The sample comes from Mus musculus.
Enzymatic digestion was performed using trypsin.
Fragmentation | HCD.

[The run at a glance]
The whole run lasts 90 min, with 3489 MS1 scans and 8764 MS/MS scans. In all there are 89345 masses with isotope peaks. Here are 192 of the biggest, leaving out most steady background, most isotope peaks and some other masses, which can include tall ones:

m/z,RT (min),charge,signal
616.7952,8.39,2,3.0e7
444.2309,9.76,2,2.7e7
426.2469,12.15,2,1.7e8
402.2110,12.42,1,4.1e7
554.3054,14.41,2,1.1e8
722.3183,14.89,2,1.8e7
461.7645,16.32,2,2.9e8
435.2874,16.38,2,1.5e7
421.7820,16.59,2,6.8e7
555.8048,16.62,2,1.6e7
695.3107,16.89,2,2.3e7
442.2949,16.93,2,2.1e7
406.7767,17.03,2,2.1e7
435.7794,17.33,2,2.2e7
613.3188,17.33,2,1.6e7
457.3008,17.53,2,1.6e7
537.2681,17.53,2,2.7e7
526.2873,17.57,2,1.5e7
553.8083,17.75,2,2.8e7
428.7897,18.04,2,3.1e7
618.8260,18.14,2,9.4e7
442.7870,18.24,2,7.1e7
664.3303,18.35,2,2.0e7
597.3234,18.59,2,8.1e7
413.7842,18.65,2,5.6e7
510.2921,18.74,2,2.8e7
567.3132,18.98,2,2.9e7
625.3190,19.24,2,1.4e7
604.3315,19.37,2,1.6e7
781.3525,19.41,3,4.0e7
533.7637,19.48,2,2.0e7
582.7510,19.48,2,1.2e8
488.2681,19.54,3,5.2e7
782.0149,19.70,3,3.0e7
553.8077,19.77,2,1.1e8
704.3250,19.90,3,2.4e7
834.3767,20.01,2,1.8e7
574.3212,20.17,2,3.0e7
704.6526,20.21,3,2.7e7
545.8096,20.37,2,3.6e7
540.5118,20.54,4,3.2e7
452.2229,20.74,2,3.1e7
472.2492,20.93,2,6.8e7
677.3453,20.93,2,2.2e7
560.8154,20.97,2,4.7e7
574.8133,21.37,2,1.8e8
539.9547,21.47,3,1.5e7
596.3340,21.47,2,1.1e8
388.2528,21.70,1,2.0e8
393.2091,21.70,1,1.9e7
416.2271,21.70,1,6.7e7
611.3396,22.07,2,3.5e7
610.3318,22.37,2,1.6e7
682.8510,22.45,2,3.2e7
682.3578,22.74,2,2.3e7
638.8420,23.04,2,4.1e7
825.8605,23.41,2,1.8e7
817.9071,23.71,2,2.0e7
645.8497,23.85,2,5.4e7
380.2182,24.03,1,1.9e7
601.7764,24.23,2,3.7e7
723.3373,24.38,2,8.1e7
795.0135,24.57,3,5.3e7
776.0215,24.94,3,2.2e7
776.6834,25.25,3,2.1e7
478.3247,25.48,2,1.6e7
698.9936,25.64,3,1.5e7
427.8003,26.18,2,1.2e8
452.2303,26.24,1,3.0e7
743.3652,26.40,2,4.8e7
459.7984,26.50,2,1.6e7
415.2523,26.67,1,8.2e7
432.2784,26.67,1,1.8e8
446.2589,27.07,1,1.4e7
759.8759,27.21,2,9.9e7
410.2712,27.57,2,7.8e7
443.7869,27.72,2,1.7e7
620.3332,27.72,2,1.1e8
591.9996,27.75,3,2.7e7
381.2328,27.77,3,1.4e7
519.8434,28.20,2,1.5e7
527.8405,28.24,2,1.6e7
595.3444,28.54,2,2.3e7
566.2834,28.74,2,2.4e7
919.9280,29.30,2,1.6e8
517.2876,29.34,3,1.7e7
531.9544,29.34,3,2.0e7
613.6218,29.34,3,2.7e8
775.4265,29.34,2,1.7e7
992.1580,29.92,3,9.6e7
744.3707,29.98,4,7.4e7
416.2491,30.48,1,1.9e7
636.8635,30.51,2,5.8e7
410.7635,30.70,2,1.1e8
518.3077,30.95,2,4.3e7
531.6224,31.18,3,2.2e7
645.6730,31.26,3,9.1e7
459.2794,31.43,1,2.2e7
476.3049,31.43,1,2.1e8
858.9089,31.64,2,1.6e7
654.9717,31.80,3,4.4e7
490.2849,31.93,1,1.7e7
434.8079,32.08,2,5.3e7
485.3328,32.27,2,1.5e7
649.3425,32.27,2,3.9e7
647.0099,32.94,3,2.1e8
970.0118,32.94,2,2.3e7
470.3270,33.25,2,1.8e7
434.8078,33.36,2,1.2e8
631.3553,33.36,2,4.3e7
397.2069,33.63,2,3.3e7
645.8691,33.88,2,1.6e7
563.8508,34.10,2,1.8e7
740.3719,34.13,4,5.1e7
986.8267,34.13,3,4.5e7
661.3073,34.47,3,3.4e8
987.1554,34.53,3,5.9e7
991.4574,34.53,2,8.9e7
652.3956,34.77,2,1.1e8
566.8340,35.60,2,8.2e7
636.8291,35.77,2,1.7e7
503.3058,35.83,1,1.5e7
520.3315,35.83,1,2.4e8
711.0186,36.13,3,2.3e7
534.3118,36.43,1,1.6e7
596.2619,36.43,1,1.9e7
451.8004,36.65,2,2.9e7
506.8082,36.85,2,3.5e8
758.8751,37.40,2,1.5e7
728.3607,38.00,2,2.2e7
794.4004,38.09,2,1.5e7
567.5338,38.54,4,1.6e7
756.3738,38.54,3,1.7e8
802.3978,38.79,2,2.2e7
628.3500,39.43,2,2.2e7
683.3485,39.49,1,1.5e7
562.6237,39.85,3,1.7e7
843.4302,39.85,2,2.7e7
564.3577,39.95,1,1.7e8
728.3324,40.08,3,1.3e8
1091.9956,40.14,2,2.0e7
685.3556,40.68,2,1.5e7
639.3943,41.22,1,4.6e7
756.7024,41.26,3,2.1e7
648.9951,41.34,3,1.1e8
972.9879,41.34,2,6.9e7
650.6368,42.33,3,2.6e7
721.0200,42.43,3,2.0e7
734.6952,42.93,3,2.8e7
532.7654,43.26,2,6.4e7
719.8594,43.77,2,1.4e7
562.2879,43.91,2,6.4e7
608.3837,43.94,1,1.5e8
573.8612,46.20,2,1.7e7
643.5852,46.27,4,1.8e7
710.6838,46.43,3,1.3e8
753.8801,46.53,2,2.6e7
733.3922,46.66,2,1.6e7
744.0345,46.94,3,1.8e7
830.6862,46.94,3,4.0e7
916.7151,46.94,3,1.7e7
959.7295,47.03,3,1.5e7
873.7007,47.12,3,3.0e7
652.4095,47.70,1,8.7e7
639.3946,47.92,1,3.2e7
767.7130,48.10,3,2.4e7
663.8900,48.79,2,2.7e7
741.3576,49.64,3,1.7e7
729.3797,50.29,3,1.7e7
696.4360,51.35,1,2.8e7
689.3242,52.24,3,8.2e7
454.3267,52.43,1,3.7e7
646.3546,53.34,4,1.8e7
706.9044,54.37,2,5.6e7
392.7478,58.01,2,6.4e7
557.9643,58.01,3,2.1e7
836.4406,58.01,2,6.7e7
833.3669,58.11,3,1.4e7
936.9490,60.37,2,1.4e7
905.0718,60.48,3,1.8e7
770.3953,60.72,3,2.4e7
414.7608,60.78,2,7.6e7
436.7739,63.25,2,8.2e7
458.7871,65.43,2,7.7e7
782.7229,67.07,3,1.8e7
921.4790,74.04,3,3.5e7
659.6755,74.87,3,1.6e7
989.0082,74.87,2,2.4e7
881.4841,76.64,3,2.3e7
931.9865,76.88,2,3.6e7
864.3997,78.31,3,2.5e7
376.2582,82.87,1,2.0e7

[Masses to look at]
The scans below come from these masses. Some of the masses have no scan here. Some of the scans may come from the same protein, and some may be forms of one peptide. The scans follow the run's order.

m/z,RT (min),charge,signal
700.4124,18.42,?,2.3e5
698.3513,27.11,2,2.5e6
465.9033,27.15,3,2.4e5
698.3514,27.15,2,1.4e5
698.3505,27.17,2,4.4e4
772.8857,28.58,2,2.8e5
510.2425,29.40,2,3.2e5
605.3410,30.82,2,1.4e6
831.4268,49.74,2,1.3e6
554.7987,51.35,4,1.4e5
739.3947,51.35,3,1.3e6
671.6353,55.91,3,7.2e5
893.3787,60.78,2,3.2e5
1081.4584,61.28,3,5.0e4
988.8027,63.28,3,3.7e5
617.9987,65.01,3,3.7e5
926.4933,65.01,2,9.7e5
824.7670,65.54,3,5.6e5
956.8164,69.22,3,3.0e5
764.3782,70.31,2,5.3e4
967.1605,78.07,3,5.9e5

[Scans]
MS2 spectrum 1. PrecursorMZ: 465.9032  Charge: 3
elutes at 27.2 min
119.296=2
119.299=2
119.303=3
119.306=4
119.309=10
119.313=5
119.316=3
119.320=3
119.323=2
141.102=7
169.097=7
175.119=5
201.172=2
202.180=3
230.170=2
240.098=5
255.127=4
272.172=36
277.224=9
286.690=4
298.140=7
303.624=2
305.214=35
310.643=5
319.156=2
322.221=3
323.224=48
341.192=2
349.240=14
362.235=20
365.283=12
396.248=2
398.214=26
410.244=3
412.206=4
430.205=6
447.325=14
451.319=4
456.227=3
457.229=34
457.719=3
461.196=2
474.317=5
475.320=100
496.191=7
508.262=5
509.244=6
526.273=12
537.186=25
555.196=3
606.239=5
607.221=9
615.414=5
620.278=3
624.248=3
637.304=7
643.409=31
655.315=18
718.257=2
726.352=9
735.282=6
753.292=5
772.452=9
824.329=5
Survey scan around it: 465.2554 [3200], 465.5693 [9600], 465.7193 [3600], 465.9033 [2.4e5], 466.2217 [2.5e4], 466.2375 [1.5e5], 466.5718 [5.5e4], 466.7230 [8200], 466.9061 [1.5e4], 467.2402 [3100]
Annotation: PA-CO internal = 141.102, PA internal = 169.097, y1 = 175.119, y2 = 272.172, PAE internal = 298.140, y5-H2O(2+) = 303.624, whole tag = 305.214, y3-H3PO4 = 341.192, b1 = 362.235, y4-H3PO4 = 398.214, y8-H3PO4(2+) = 412.206, a2 = 447.325, y8(2+) = 461.196, b2 = 475.320, y4 = 496.191, y5-H3PO4 = 526.273, y5-H2O = 606.239, y5-NH3 = 607.221, a4 = 615.414, y5 = 624.248, b4 = 643.409, y6-H3PO4 = 655.315, y7-H3PO4 = 726.352, y6-H2O = 735.282, y6 = 753.292, b5 = 772.452, y7 = 824.329
Putative peptide: (tmtpro)-GLPAEQGS(ph)PR, 0.99
Source protein: Spectrin beta chain, non-erythrocytic 1 (Sptbn1, Q62261)

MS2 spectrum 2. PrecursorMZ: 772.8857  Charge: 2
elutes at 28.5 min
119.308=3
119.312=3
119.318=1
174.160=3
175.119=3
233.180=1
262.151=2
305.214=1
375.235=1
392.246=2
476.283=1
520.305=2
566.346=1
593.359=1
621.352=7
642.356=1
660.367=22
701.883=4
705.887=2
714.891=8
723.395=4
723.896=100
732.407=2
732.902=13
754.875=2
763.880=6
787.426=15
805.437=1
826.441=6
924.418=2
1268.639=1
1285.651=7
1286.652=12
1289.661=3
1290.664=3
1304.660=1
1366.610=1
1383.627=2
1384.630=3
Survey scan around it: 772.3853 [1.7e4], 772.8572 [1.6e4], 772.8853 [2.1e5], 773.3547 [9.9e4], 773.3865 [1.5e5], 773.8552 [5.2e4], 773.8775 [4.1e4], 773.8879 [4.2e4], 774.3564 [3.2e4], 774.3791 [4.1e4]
Annotation: y1 = 175.119, y2 = 262.151, whole tag = 305.214, y3 = 375.235, b1 = 392.246, y4 = 476.283, b2 = 520.305, a3 = 593.359, b3 = 621.352, y6-H2O = 642.356, y6 = 660.367, parent-H3PO4(2+) = 723.896, parent-H2O(2+) = 763.880, b5-H3PO4 = 787.426, y8-H3PO4 = 826.441, y8 = 924.418
Putative peptide: (tmtpro)-SQTPS(ph)PSTLSR, 0.90; (tmtpro)-SQTPSPS(ph)TLSR, 0.10
Source protein: Ral GTPase-activating protein subunit alpha-1 (Ralgapa1, Q6GYP7)

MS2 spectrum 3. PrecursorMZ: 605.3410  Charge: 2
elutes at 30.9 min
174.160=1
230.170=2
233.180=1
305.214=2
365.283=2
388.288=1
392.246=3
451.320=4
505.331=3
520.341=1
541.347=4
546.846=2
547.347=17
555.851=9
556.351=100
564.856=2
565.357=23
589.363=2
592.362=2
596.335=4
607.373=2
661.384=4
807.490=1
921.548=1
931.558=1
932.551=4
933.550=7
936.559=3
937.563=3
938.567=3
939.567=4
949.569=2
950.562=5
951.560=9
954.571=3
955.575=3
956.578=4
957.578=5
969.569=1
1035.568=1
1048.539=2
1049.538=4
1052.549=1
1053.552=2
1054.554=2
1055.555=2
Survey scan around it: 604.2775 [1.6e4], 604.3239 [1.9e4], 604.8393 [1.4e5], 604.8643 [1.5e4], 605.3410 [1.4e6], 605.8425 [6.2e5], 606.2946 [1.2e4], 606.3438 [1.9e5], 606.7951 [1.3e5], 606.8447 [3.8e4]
Annotation: whole tag = 305.214, b1 = 392.246, b2 = 505.331, b3 = 592.362, parent-H2O(2+) = 596.335, b4-H2O = 661.384, b7 = 1035.568
Putative peptide: (tmtpro)-SLSSVEQR, 0.90
Source protein: Apoptosis facilitator Bcl-2-like protein 14 (Bcl2l14, Q9CPT0)

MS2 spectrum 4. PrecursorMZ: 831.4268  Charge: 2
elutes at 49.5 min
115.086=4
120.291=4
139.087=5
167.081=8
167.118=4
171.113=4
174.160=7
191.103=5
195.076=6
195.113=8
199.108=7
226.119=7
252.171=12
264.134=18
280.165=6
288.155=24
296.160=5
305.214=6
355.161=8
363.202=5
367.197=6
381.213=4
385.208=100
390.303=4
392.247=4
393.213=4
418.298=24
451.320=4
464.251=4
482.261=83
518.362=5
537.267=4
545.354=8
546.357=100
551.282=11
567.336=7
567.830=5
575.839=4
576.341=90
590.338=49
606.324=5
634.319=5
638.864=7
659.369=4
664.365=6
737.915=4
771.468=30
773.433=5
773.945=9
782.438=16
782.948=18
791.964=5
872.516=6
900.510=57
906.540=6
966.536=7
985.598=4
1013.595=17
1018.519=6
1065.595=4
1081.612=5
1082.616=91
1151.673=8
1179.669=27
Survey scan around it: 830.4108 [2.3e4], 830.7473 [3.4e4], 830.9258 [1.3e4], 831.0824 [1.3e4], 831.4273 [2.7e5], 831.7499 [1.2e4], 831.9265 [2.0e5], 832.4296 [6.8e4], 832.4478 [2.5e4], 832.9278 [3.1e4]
Annotation: PP-CO internal = 167.118, PT-CO internal = 171.113, y2 = 191.103, PP internal = 195.113, PT internal = 199.108, QP internal = 226.119, y3 = 288.155, PPT internal = 296.160, whole tag = 305.214, PQE internal = 355.161, y4-H2O = 367.197, y4 = 385.208, a1 = 390.303, PPPT internal = 393.213, b1 = 418.298, y5-H2O = 464.251, y5 = 482.261, a2 = 518.362, b2 = 546.357, y6-H3PO4 = 551.282, y7-H3PO4 = 664.365, b4 = 771.468, parent-H3PO4(2+) = 782.438, a5 = 872.516, b5 = 900.510, a6 = 985.598, b6 = 1013.595, y10-H3PO4 = 1018.519, b7-H3PO4 = 1082.616, b8-H3PO4 = 1179.669
Putative peptide: (tmtpro)-LQPQEIS(ph)PPPTA, 0.99
Source protein: Focal adhesion kinase 1 (Ptk2, P34152)

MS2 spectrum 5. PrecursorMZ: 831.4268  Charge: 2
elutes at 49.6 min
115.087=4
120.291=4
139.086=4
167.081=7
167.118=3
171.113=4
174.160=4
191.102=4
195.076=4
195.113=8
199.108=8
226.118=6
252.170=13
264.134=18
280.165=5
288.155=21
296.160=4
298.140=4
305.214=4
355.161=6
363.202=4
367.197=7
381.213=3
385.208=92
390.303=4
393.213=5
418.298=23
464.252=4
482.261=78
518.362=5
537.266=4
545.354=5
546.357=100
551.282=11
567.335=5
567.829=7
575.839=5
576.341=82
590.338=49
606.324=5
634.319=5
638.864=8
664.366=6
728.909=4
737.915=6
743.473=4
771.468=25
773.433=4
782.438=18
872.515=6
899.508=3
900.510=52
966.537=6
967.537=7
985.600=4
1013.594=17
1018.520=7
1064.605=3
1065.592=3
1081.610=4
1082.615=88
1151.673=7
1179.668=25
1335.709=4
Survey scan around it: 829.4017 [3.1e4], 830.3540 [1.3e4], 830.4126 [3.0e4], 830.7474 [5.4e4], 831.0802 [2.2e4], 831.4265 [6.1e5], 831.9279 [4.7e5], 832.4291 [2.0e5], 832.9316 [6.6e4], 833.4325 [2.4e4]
Same precursor as scan 4 and at about the same time. Shared peaks include that scan's b2, b4, b5, b6, y2, y3, y4 and y5.
Annotation: PP-CO internal = 167.118, PT-CO internal = 171.113, y2 = 191.102, PP internal = 195.113, PT internal = 199.108, QP internal = 226.118, y3 = 288.155, PPT internal = 296.160, whole tag = 305.214, PQE internal = 355.161, y4-H2O = 367.197, y4 = 385.208, a1 = 390.303, PPPT internal = 393.213, b1 = 418.298, y5-H2O = 464.252, y5 = 482.261, a2 = 518.362, b2 = 546.357, y6-H3PO4 = 551.282, y7-H3PO4 = 664.366, a4 = 743.473, b4 = 771.468, parent-H3PO4(2+) = 782.438, a5 = 872.515, b5 = 900.510, a6 = 985.600, b6 = 1013.594, y10-H3PO4 = 1018.520, b7-H3PO4 = 1082.615, b8-H3PO4 = 1179.668
Putative peptide: (tmtpro)-LQPQEIS(ph)PPPTA, 0.99
Source protein: Focal adhesion kinase 1 (Ptk2, P34152)

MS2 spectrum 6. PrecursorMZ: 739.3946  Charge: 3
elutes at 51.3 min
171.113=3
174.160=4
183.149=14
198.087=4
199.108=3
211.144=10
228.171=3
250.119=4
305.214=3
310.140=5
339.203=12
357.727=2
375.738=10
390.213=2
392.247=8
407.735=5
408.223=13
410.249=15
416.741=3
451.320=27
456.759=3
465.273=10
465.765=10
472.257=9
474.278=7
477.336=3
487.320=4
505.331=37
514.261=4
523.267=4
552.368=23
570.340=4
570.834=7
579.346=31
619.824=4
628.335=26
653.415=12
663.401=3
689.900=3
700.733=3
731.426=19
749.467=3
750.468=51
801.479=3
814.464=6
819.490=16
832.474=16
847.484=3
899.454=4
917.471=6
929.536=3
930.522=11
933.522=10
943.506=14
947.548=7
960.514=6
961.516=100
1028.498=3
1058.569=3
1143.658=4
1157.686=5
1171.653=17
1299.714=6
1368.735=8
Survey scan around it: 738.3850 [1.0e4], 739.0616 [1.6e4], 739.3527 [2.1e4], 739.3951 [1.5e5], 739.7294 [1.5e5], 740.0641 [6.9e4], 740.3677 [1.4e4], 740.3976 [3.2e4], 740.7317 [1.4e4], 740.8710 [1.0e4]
Annotation: PT-CO internal = 171.113, LP-CO internal = 183.149, PT internal = 199.108, LP internal = 211.144, whole tag = 305.214, PLQ internal = 339.203, y4(2+) = 375.738, b1 = 392.247, y5-H3PO4(2+) = 410.249, y1 = 451.320, y6-H3PO4(2+) = 474.278, a2 = 477.336, b2-H2O = 487.320, b2 = 505.331, y6-H2O(2+) = 514.261, y6(2+) = 523.267, y2 = 552.368, y8-H3PO4(2+) = 579.346, y8-NH3(2+) = 619.824, y8(2+) = 628.335, y3 = 653.415, b4 = 731.426, y4 = 750.468, b5-H2O = 814.464, y5-H3PO4 = 819.490, b5 = 832.474, y5-H2O = 899.454, y5 = 917.471, a6 = 933.522, b6-H2O = 943.506, y6-H3PO4 = 947.548, b6 = 961.516, y6-NH3 = 1028.498, b7 = 1058.569, a8 = 1143.658, y8-H3PO4 = 1157.686, b8 = 1171.653, b9 = 1299.714, b10-H3PO4 = 1368.735
Putative peptide: (tmtpro)-SLPETEPLQS(ph)PTTK(tmtpro), 0.99
Source protein: Rap1 GTPase-activating protein 1 (Rap1gap, A2ALS5)

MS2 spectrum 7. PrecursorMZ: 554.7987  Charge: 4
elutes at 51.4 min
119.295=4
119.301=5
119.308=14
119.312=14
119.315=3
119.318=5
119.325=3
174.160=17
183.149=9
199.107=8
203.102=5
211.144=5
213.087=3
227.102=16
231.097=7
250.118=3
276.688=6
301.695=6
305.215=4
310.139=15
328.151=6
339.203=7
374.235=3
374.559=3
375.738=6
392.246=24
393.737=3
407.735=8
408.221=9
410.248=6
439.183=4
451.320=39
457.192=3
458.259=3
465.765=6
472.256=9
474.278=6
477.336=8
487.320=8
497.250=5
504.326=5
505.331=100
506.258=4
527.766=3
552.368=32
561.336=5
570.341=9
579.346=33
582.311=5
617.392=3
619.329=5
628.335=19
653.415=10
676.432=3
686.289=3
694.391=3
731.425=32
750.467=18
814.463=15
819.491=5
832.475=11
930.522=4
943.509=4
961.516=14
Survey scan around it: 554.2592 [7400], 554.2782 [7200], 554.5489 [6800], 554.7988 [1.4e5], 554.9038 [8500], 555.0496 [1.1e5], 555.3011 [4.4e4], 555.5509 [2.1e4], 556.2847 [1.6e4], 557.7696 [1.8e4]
The same neutral mass as scan 6, at another charge and at about the same time. Shared peaks include scan 6's b5, b6, y1, y2, y3, y4, y4(2+) and y8(2+).
Annotation: LP-CO internal = 183.149, PT internal = 199.107, TT internal = 203.102, LP internal = 211.144, ET-H2O internal = 213.087, PE internal = 227.102, ET internal = 231.097, y2(2+) = 276.688, whole tag = 305.215, PET-H2O internal = 310.139, PET internal = 328.151, PLQ internal = 339.203, y4(2+) = 375.738, b1 = 392.246, y5-H3PO4(2+) = 410.248, y1 = 451.320, PETE internal = 457.192, y6-H3PO4(2+) = 474.278, a2 = 477.336, b2-H2O = 487.320, b2 = 505.331, y2 = 552.368, y8-H3PO4(2+) = 579.346, y8-H2O(2+) = 619.329, y8(2+) = 628.335, y3 = 653.415, y10-H3PO4(2+) = 694.391, b4 = 731.425, y4 = 750.467, b5-H2O = 814.463, y5-H3PO4 = 819.491, b5 = 832.475, b6-H2O = 943.509, b6 = 961.516
Putative peptide: (tmtpro)-SLPETEPLQS(ph)PTTK(tmtpro), 0.99
Source protein: Rap1 GTPase-activating protein 1 (Rap1gap, A2ALS5)

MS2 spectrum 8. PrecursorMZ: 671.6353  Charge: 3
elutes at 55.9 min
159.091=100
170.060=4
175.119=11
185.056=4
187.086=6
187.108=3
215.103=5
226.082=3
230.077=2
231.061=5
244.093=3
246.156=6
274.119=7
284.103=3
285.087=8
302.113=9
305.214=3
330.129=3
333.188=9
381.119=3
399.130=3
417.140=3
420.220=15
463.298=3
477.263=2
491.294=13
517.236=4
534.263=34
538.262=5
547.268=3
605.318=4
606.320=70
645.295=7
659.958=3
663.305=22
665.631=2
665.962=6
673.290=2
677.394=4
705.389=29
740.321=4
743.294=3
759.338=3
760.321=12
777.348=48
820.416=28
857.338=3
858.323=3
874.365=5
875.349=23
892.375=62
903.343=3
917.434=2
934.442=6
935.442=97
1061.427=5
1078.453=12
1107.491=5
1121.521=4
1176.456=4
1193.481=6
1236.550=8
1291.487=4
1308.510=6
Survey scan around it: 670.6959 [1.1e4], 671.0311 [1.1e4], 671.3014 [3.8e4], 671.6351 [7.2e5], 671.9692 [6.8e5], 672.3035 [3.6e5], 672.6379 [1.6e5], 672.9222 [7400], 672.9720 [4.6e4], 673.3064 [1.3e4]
Annotation: imm. W = 159.091, y1 = 175.119, DV-CO internal = 187.108, DV internal = 215.103, NE-H2O internal = 226.082, DN internal = 230.077, DD internal = 231.061, NE internal = 244.093, y2 = 246.156, DW-CO internal = 274.119, DW internal = 302.113, whole tag = 305.214, DVD internal = 330.129, y3 = 333.188, DDW internal = 417.140, y4 = 420.220, a1 = 463.298, b1 = 491.294, y5-NH3 = 517.236, y5 = 534.263, b2 = 606.320, y6-H2O = 645.295, y6 = 663.305, parent-H2O(3+) = 665.631, parent-NH3(3+) = 665.962, a3 = 677.394, b3 = 705.389, y7-H2O = 759.338, y7-NH3 = 760.321, y7 = 777.348, b4 = 820.416, y8-H2O = 874.365, y8-NH3 = 875.349, y8 = 892.375, b5-H2O = 917.434, b5 = 935.442, y9-NH3 = 1061.427, y9 = 1078.453, b6 = 1121.521, y10-NH3 = 1176.456, y10 = 1193.481, b7 = 1236.550, y11-NH3 = 1291.487, y11 = 1308.510
Putative peptide: (tmtpro)-WDVDDWDNENSSAR, 0.99
Source protein: Spectrin beta chain, non-erythrocytic 1 (Sptbn1, Q62261)

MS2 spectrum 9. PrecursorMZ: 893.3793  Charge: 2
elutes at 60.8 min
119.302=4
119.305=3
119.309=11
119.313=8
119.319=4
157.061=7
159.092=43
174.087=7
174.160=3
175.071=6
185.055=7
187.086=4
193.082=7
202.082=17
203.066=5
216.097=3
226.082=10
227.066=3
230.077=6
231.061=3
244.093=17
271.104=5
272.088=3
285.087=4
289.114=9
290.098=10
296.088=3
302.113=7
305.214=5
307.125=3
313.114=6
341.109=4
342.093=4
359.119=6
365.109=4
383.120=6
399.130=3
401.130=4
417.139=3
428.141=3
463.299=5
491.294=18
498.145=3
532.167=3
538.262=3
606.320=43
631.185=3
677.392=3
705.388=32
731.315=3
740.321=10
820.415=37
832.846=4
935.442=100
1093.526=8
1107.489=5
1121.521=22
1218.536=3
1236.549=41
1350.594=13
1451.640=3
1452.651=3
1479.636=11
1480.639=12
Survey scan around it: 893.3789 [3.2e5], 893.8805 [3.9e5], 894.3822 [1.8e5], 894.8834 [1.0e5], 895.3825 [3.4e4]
Compared with scan 8, this peptide measures about 227.14 Da lighter. Shared peaks include that scan's b1, b2, b3, b4, b5, b6 and b7. Shifted by that mass: scan 8's y4 to 193.082 (y2 here), y5 to 307.125 (y3 here).
Annotation: imm. W = 159.092, NS-CO internal = 174.087, y2-H2O = 175.071, y2 = 193.082, NS internal = 202.082, DD-CO internal = 203.066, NE-CO internal = 216.097, NE-H2O internal = 226.082, DN internal = 230.077, DD internal = 231.061, NE internal = 244.093, y3-H2O = 289.114, y3-NH3 = 290.098, DW internal = 302.113, whole tag = 305.214, y3 = 307.125, DNE-H2O internal = 341.109, DNE internal = 359.119, DDW internal = 417.139, a1 = 463.299, b1 = 491.294, DDWD internal = 532.167, b2 = 606.320, a3 = 677.392, b3 = 705.388, b4 = 820.415, b5 = 935.442, a6 = 1093.526, b6 = 1121.521, b7-H2O = 1218.536, b7 = 1236.549, b8 = 1350.594, a9 = 1451.640, a9 isotope = 1452.651, b9 = 1479.636, b9 isotope = 1480.639
Putative peptide: (tmtpro)-WDVDDWDNENSS, 0.99
Source protein: Spectrin beta chain, non-erythrocytic 1 (Sptbn1, Q62261)

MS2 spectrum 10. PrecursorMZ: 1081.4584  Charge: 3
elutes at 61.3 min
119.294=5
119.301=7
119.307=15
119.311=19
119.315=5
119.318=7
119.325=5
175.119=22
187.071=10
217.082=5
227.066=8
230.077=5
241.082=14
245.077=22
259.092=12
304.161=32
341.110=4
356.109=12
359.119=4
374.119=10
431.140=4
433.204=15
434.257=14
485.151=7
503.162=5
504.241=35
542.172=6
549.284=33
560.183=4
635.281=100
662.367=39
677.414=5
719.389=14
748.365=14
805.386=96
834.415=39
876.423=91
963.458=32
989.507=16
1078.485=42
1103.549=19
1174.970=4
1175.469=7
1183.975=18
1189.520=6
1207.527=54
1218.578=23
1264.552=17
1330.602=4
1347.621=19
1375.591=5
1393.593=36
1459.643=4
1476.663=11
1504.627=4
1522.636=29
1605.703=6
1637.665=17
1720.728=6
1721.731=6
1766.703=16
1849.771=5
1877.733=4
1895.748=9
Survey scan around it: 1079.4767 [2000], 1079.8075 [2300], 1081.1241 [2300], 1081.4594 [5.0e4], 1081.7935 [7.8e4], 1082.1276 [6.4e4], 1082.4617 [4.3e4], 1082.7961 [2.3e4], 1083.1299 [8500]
Annotation: y1 = 175.119, EG internal = 187.071, DE-CO internal = 217.082, DE-H2O internal = 227.066, DN internal = 230.077, EE-H2O internal = 241.082, DE internal = 245.077, EE internal = 259.092, y2 = 304.161, EDN-H2O internal = 341.110, EDE-H2O internal = 356.109, EDN internal = 359.119, EDE internal = 374.119, EDEG internal = 431.140, y3 = 433.204, b1 = 434.257, EEDE internal = 503.162, y4 = 504.241, b2 = 549.284, y5 = 635.281, b3 = 662.367, b4 = 719.389, y6 = 748.365, y7 = 805.386, b5 = 834.415, y8 = 876.423, b6 = 963.458, y9 = 989.507, b7 = 1078.485, y10 = 1103.549, b8-H2O = 1189.520, b8 = 1207.527, y11 = 1218.578, b9 = 1264.552, y12-NH3 = 1330.602, y12 = 1347.621, b10-H2O = 1375.591, b10 = 1393.593, y13-NH3 = 1459.643, y13 = 1476.663, b11-H2O = 1504.627, b11 = 1522.636, y14 = 1605.703, b12 = 1637.665, y15 = 1720.728, y15 isotope = 1721.731, b13 = 1766.703, y16 = 1849.771, b14-H2O = 1877.733, b14 = 1895.748
Putative peptide: (tmtpro)-EDIGDEDEGEEDEEEDNLAGIMAEER, 0.99
Source protein: Thioredoxin-related transmembrane protein 4 (Tmx4, Q8C0L0)

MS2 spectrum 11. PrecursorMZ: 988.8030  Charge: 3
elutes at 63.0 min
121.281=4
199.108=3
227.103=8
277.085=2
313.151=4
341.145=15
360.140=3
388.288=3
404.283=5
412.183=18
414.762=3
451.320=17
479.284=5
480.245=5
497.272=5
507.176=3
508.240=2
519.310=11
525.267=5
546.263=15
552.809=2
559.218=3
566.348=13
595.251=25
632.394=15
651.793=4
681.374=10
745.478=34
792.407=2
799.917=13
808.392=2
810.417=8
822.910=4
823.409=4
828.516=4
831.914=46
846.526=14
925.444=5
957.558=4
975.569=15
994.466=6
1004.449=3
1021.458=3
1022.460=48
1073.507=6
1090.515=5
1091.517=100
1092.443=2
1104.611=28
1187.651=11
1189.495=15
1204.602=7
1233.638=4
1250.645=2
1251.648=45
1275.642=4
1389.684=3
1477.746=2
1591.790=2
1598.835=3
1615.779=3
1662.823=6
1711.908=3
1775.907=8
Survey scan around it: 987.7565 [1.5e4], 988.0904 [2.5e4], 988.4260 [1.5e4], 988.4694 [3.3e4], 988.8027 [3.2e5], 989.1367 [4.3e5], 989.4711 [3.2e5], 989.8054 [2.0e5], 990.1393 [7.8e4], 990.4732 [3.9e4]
Annotation: PE-CO internal = 199.108, PE internal = 227.103, EM(ox) internal = 277.085, PEN internal = 341.145, TEE internal = 360.140, b1 = 404.283, PENA internal = 412.183, y1 = 451.320, TEEM(ox) internal = 507.176, b2 = 519.310, PENAL internal = 525.267, y7-H3PO4(2+) = 546.263, y2 = 566.348, y7(2+) = 595.251, b3 = 632.394, y8(2+) = 651.793, y3 = 681.374, b4 = 745.478, y4-H2O = 792.407, y12-H3PO4(2+) = 808.392, y4 = 810.417, b5-H2O = 828.516, b5 = 846.526, y5 = 925.444, b6-H2O = 957.558, b6 = 975.569, y6-H3PO4 = 994.466, y7-H3PO4 = 1091.517, y6 = 1092.443, b7 = 1104.611, b8-CH4SO = 1187.651, y7 = 1189.495, y8-H3PO4 = 1204.602, b8-H2O = 1233.638, b8 = 1251.648, y9-H3PO4 = 1275.642, y10-H3PO4 = 1389.684, b10 = 1477.746, b11 = 1591.790, y12-H3PO4 = 1615.779, b12 = 1662.823, b13-CH4SO = 1711.908, b13 = 1775.907
Putative peptide: (tmtpro)-VDIITEEM(ox)PENALPS(ph)DEDDK(tmtpro), 0.99
Source protein: AP-3 complex subunit delta-1 (Ap3d1, O54774)

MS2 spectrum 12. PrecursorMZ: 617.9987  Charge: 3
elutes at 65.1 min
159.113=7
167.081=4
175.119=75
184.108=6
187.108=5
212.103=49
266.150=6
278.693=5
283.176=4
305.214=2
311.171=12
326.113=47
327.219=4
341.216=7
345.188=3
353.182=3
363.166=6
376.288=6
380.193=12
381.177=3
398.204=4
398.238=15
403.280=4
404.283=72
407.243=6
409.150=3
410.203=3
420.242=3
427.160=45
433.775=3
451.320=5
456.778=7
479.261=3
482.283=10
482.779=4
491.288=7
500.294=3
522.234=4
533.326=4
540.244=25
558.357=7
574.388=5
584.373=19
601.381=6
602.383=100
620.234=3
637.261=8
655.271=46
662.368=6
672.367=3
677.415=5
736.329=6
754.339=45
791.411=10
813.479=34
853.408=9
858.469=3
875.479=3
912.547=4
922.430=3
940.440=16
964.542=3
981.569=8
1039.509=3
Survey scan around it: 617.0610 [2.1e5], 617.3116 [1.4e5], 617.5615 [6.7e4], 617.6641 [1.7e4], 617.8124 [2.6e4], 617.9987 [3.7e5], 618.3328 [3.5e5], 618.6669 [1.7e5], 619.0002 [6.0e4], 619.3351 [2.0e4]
Annotation: VS-CO internal = 159.113, y1 = 175.119, PN-CO internal = 184.108, VS internal = 187.108, PN internal = 212.103, whole tag = 305.214, PNV internal = 311.171, y2 = 326.113, a1 = 376.288, PNVS internal = 398.204, b1 = 404.283, y3-H2O = 409.150, PTPN internal = 410.203, y3 = 427.160, y4-H2O = 522.234, y4 = 540.244, a3 = 574.388, b3-H2O = 584.373, b3 = 602.383, y5-H2O = 637.261, y5 = 655.271, y6-H2O = 736.329, y6 = 754.339, b5 = 813.479, y7 = 853.408, b6 = 912.547, y8-H2O = 922.430, y8 = 940.440, b7-H2O = 981.569, y9 = 1039.509
Putative peptide: (tmtpro)-VPTPNVSVVDLTC(triox)R, 0.90
Source protein: Glyceraldehyde-3-phosphate dehydrogenase (Gapdh, P16858) (or a close relative)

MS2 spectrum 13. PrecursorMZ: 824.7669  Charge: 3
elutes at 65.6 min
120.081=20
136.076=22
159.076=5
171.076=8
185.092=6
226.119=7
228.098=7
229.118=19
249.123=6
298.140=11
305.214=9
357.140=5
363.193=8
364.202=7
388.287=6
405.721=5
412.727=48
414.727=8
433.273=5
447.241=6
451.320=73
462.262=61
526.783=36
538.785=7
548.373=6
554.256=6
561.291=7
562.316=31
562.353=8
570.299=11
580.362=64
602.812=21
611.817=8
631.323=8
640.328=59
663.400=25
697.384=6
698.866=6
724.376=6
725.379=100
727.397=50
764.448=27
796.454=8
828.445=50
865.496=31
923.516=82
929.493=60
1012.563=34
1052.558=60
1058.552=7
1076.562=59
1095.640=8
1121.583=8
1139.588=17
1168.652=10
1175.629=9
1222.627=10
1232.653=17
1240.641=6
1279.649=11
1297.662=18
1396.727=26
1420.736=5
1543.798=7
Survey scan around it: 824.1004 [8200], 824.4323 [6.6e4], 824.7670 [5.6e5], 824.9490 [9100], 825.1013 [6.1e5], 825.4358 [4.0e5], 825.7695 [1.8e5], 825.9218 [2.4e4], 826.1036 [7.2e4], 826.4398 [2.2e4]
Annotation: imm. F = 120.081, imm. Y = 136.076, TG internal = 159.076, VE internal = 229.118, FT internal = 249.123, whole tag = 305.214, y3(2+) = 364.202, y4-H2O(2+) = 405.721, y4(2+) = 414.727, b2 = 433.273, y1 = 451.320, y6(2+) = 538.785, b3 = 562.316, y2-H2O = 562.353, y2 = 580.362, y3-CH4SO = 663.400, a4 = 697.384, b4 = 725.379, y3 = 727.397, y4-CH4SO = 764.448, y4 = 828.445, y5-CH4SO = 865.496, b6 = 923.516, y5 = 929.493, y6-CH4SO = 1012.563, b7 = 1052.558, y6-H2O = 1058.552, y6 = 1076.562, b8-H2O = 1121.583, b8 = 1139.588, y8-CH4SO = 1168.652, y7 = 1175.629, b9-H2O = 1222.627, y8 = 1232.653, b9 = 1240.641, b10-H2O = 1279.649, b10 = 1297.662, b11 = 1396.727, y10 = 1420.736, b12 = 1543.798
Putative peptide: (tmtpro)-GAEYVVESTGVFTTM(ox)EK(tmtpro), 0.99
Source protein: Glyceraldehyde-3-phosphate dehydrogenase (Gapdh, P16858)

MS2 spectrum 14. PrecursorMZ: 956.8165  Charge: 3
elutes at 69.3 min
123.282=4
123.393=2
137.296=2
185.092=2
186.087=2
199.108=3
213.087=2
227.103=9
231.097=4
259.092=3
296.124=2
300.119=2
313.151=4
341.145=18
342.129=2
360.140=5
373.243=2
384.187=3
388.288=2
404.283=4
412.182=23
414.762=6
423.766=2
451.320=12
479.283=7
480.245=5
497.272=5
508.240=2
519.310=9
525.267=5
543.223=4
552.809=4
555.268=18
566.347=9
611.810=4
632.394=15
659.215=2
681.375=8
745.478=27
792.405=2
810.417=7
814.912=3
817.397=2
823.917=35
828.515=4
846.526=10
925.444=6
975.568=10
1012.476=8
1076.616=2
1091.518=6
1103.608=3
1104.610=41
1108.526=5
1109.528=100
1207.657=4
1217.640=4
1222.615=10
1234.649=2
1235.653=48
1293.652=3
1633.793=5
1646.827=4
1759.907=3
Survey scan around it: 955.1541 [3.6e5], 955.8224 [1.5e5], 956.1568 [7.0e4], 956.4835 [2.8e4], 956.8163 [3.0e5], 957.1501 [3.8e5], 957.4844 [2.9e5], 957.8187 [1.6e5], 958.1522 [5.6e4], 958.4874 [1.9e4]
Relative to scan 11, this peptide measures about 95.96 Da lighter. The peaks in common include scan 11's b5, b6, b7, y1, y2, y3, y4 and y5.
Annotation: PS internal = 185.092, NA internal = 186.087, PE-CO internal = 199.108, TE-H2O internal = 213.087, PE internal = 227.103, TE internal = 231.097, EE internal = 259.092, PSD internal = 300.119, PEN internal = 341.145, TEE-H2O internal = 342.129, TEE internal = 360.140, b1 = 404.283, PENA internal = 412.182, y1 = 451.320, b2 = 519.310, PENAL internal = 525.267, y7(2+) = 555.268, y2 = 566.347, y8(2+) = 611.810, b3 = 632.394, PSDEDD internal = 659.215, y3 = 681.375, b4 = 745.478, y4-H2O = 792.405, y4 = 810.417, y12(2+) = 817.397, b5-H2O = 828.515, b5 = 846.526, y5 = 925.444, b6 = 975.568, y6 = 1012.476, a7 = 1076.616, y7-H2O = 1091.518, b7 = 1104.610, y7 = 1109.528, a8 = 1207.657, b8-H2O = 1217.640, y8 = 1222.615, b8 = 1235.653, y9 = 1293.652, y12 = 1633.793, b12 = 1646.827, b13 = 1759.907
Putative peptide: (tmtpro)-VDIITEEMPENALPSDEDDK(tmtpro), 0.99
Source protein: AP-3 complex subunit delta-1 (Ap3d1, O54774)

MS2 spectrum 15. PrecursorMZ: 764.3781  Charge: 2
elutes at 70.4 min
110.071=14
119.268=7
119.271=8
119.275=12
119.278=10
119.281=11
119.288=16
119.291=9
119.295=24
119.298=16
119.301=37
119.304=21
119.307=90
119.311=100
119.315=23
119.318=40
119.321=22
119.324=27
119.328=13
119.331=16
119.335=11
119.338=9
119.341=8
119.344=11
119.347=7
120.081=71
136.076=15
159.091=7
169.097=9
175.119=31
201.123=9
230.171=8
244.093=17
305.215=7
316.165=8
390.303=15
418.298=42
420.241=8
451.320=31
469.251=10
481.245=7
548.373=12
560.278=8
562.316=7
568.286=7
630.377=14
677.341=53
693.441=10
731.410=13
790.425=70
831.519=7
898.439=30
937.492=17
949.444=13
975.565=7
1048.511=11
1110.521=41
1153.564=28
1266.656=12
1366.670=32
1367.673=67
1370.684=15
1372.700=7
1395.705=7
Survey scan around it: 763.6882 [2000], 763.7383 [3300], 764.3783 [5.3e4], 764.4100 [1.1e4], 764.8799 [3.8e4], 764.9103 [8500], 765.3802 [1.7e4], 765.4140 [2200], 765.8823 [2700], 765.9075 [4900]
Annotation: imm. F = 120.081, y2-H2O = 244.093, whole tag = 305.215, b1 = 420.241, b3 = 562.316, b4 = 677.341, b5 = 790.425, b6 = 937.492, b8 = 1153.564, b9 = 1266.656, b10 = 1395.705
Putative peptide: (tmtpro)-DAADLFTDLEN, 0.99
Source protein: Gamma-tubulin complex component 3 (Tubgcp3, P58854)

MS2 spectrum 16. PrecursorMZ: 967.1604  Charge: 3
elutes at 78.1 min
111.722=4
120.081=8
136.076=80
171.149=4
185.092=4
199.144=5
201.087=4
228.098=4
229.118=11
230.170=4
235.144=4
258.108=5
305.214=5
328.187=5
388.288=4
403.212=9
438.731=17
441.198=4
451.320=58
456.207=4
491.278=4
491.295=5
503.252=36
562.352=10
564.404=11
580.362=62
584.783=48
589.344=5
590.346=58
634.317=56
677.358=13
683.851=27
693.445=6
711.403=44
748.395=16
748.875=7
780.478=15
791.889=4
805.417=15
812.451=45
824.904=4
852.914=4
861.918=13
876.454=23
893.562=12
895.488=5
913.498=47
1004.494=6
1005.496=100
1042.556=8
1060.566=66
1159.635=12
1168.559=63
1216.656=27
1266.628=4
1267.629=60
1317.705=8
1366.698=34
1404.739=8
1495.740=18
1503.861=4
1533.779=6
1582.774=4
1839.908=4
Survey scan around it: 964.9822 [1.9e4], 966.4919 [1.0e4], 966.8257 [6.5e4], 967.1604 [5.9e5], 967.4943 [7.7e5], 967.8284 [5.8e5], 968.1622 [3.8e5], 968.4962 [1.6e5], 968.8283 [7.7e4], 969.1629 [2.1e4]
Annotation: imm. F = 120.081, imm. Y = 136.076, VV-CO internal = 171.149, VV internal = 199.144, EA internal = 201.087, VE internal = 229.118, GEA internal = 258.108, whole tag = 305.214, VVE internal = 328.187, y1 = 451.320, b1 = 491.295, y2-H2O = 562.352, y2 = 580.362, b3 = 677.358, y3 = 711.403, b4 = 748.395, b5 = 805.417, y4 = 812.451, b6 = 876.454, y5-H2O = 895.488, y5 = 913.498, b7 = 1005.496, y6-H2O = 1042.556, y6 = 1060.566, y7 = 1159.635, b8 = 1168.559, y8 = 1216.656, b9 = 1267.629, y9 = 1317.705, b10 = 1366.698, y10 = 1404.739, b11 = 1495.740, y11 = 1533.779, b12 = 1582.774, b15 = 1839.908
Putative peptide: (tmtpro)-WGEAGAEYVVESTGVFTTMEK(tmtpro), 0.99
Source protein: Glyceraldehyde-3-phosphate dehydrogenase (Gapdh, P16858)

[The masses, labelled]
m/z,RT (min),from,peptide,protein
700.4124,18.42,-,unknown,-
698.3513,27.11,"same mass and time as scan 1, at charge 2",(tmtpro)-GLPAEQGS(ph)PR,Sptbn1
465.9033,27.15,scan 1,(tmtpro)-GLPAEQGS(ph)PR,Sptbn1
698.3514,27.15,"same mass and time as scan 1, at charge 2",(tmtpro)-GLPAEQGS(ph)PR,Sptbn1
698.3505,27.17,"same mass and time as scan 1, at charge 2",(tmtpro)-GLPAEQGS(ph)PR,Sptbn1
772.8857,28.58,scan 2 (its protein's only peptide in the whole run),(tmtpro)-SQTPS(ph)PSTLSR (site uncertain),Ralgapa1 (rests on one peptide)
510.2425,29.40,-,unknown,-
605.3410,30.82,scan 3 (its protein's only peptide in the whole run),(tmtpro)-SLSSVEQR,Bcl2l14 (rests on one peptide)
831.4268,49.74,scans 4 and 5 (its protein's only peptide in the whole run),(tmtpro)-LQPQEIS(ph)PPPTA,Ptk2 (rests on one peptide)
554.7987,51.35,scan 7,(tmtpro)-SLPETEPLQS(ph)PTTK(tmtpro),Rap1gap
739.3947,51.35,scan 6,(tmtpro)-SLPETEPLQS(ph)PTTK(tmtpro),Rap1gap
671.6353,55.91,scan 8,(tmtpro)-WDVDDWDNENSSAR,Sptbn1
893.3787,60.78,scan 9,(tmtpro)-WDVDDWDNENSS,Sptbn1
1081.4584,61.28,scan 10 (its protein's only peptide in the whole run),(tmtpro)-EDIGDEDEGEEDEEEDNLAGIMAEER,Tmx4 (rests on one peptide)
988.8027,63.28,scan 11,(tmtpro)-VDIITEEM(ox)PENALPS(ph)DEDDK(tmtpro),Ap3d1
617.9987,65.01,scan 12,(tmtpro)-VPTPNVSVVDLTC(triox)R,Gapdh (or a close relative)
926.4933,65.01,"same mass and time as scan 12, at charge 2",(tmtpro)-VPTPNVSVVDLTC(triox)R,Gapdh (or a close relative)
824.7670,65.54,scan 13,(tmtpro)-GAEYVVESTGVFTTM(ox)EK(tmtpro),Gapdh
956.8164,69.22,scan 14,(tmtpro)-VDIITEEMPENALPSDEDDK(tmtpro),Ap3d1
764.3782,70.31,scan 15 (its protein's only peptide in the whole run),(tmtpro)-DAADLFTDLEN,Tubgcp3 (rests on one peptide)
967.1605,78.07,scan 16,(tmtpro)-WGEAGAEYVVESTGVFTTMEK(tmtpro),Gapdh

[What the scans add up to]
- Scans 1, 8 and 9: 3 peptides of Spectrin beta chain, non-erythrocytic 1 (Sptbn1, Q62261). These scans cover residues 25-38 and 2130-2139 of its 2363 residues.
- Scans 12, 13 and 16: 3 peptides of Glyceraldehyde-3-phosphate dehydrogenase (Gapdh, P16858). These scans cover residues 85-105 and 233-246 of its 333 residues. 1 of the peptides could also come from a close relative.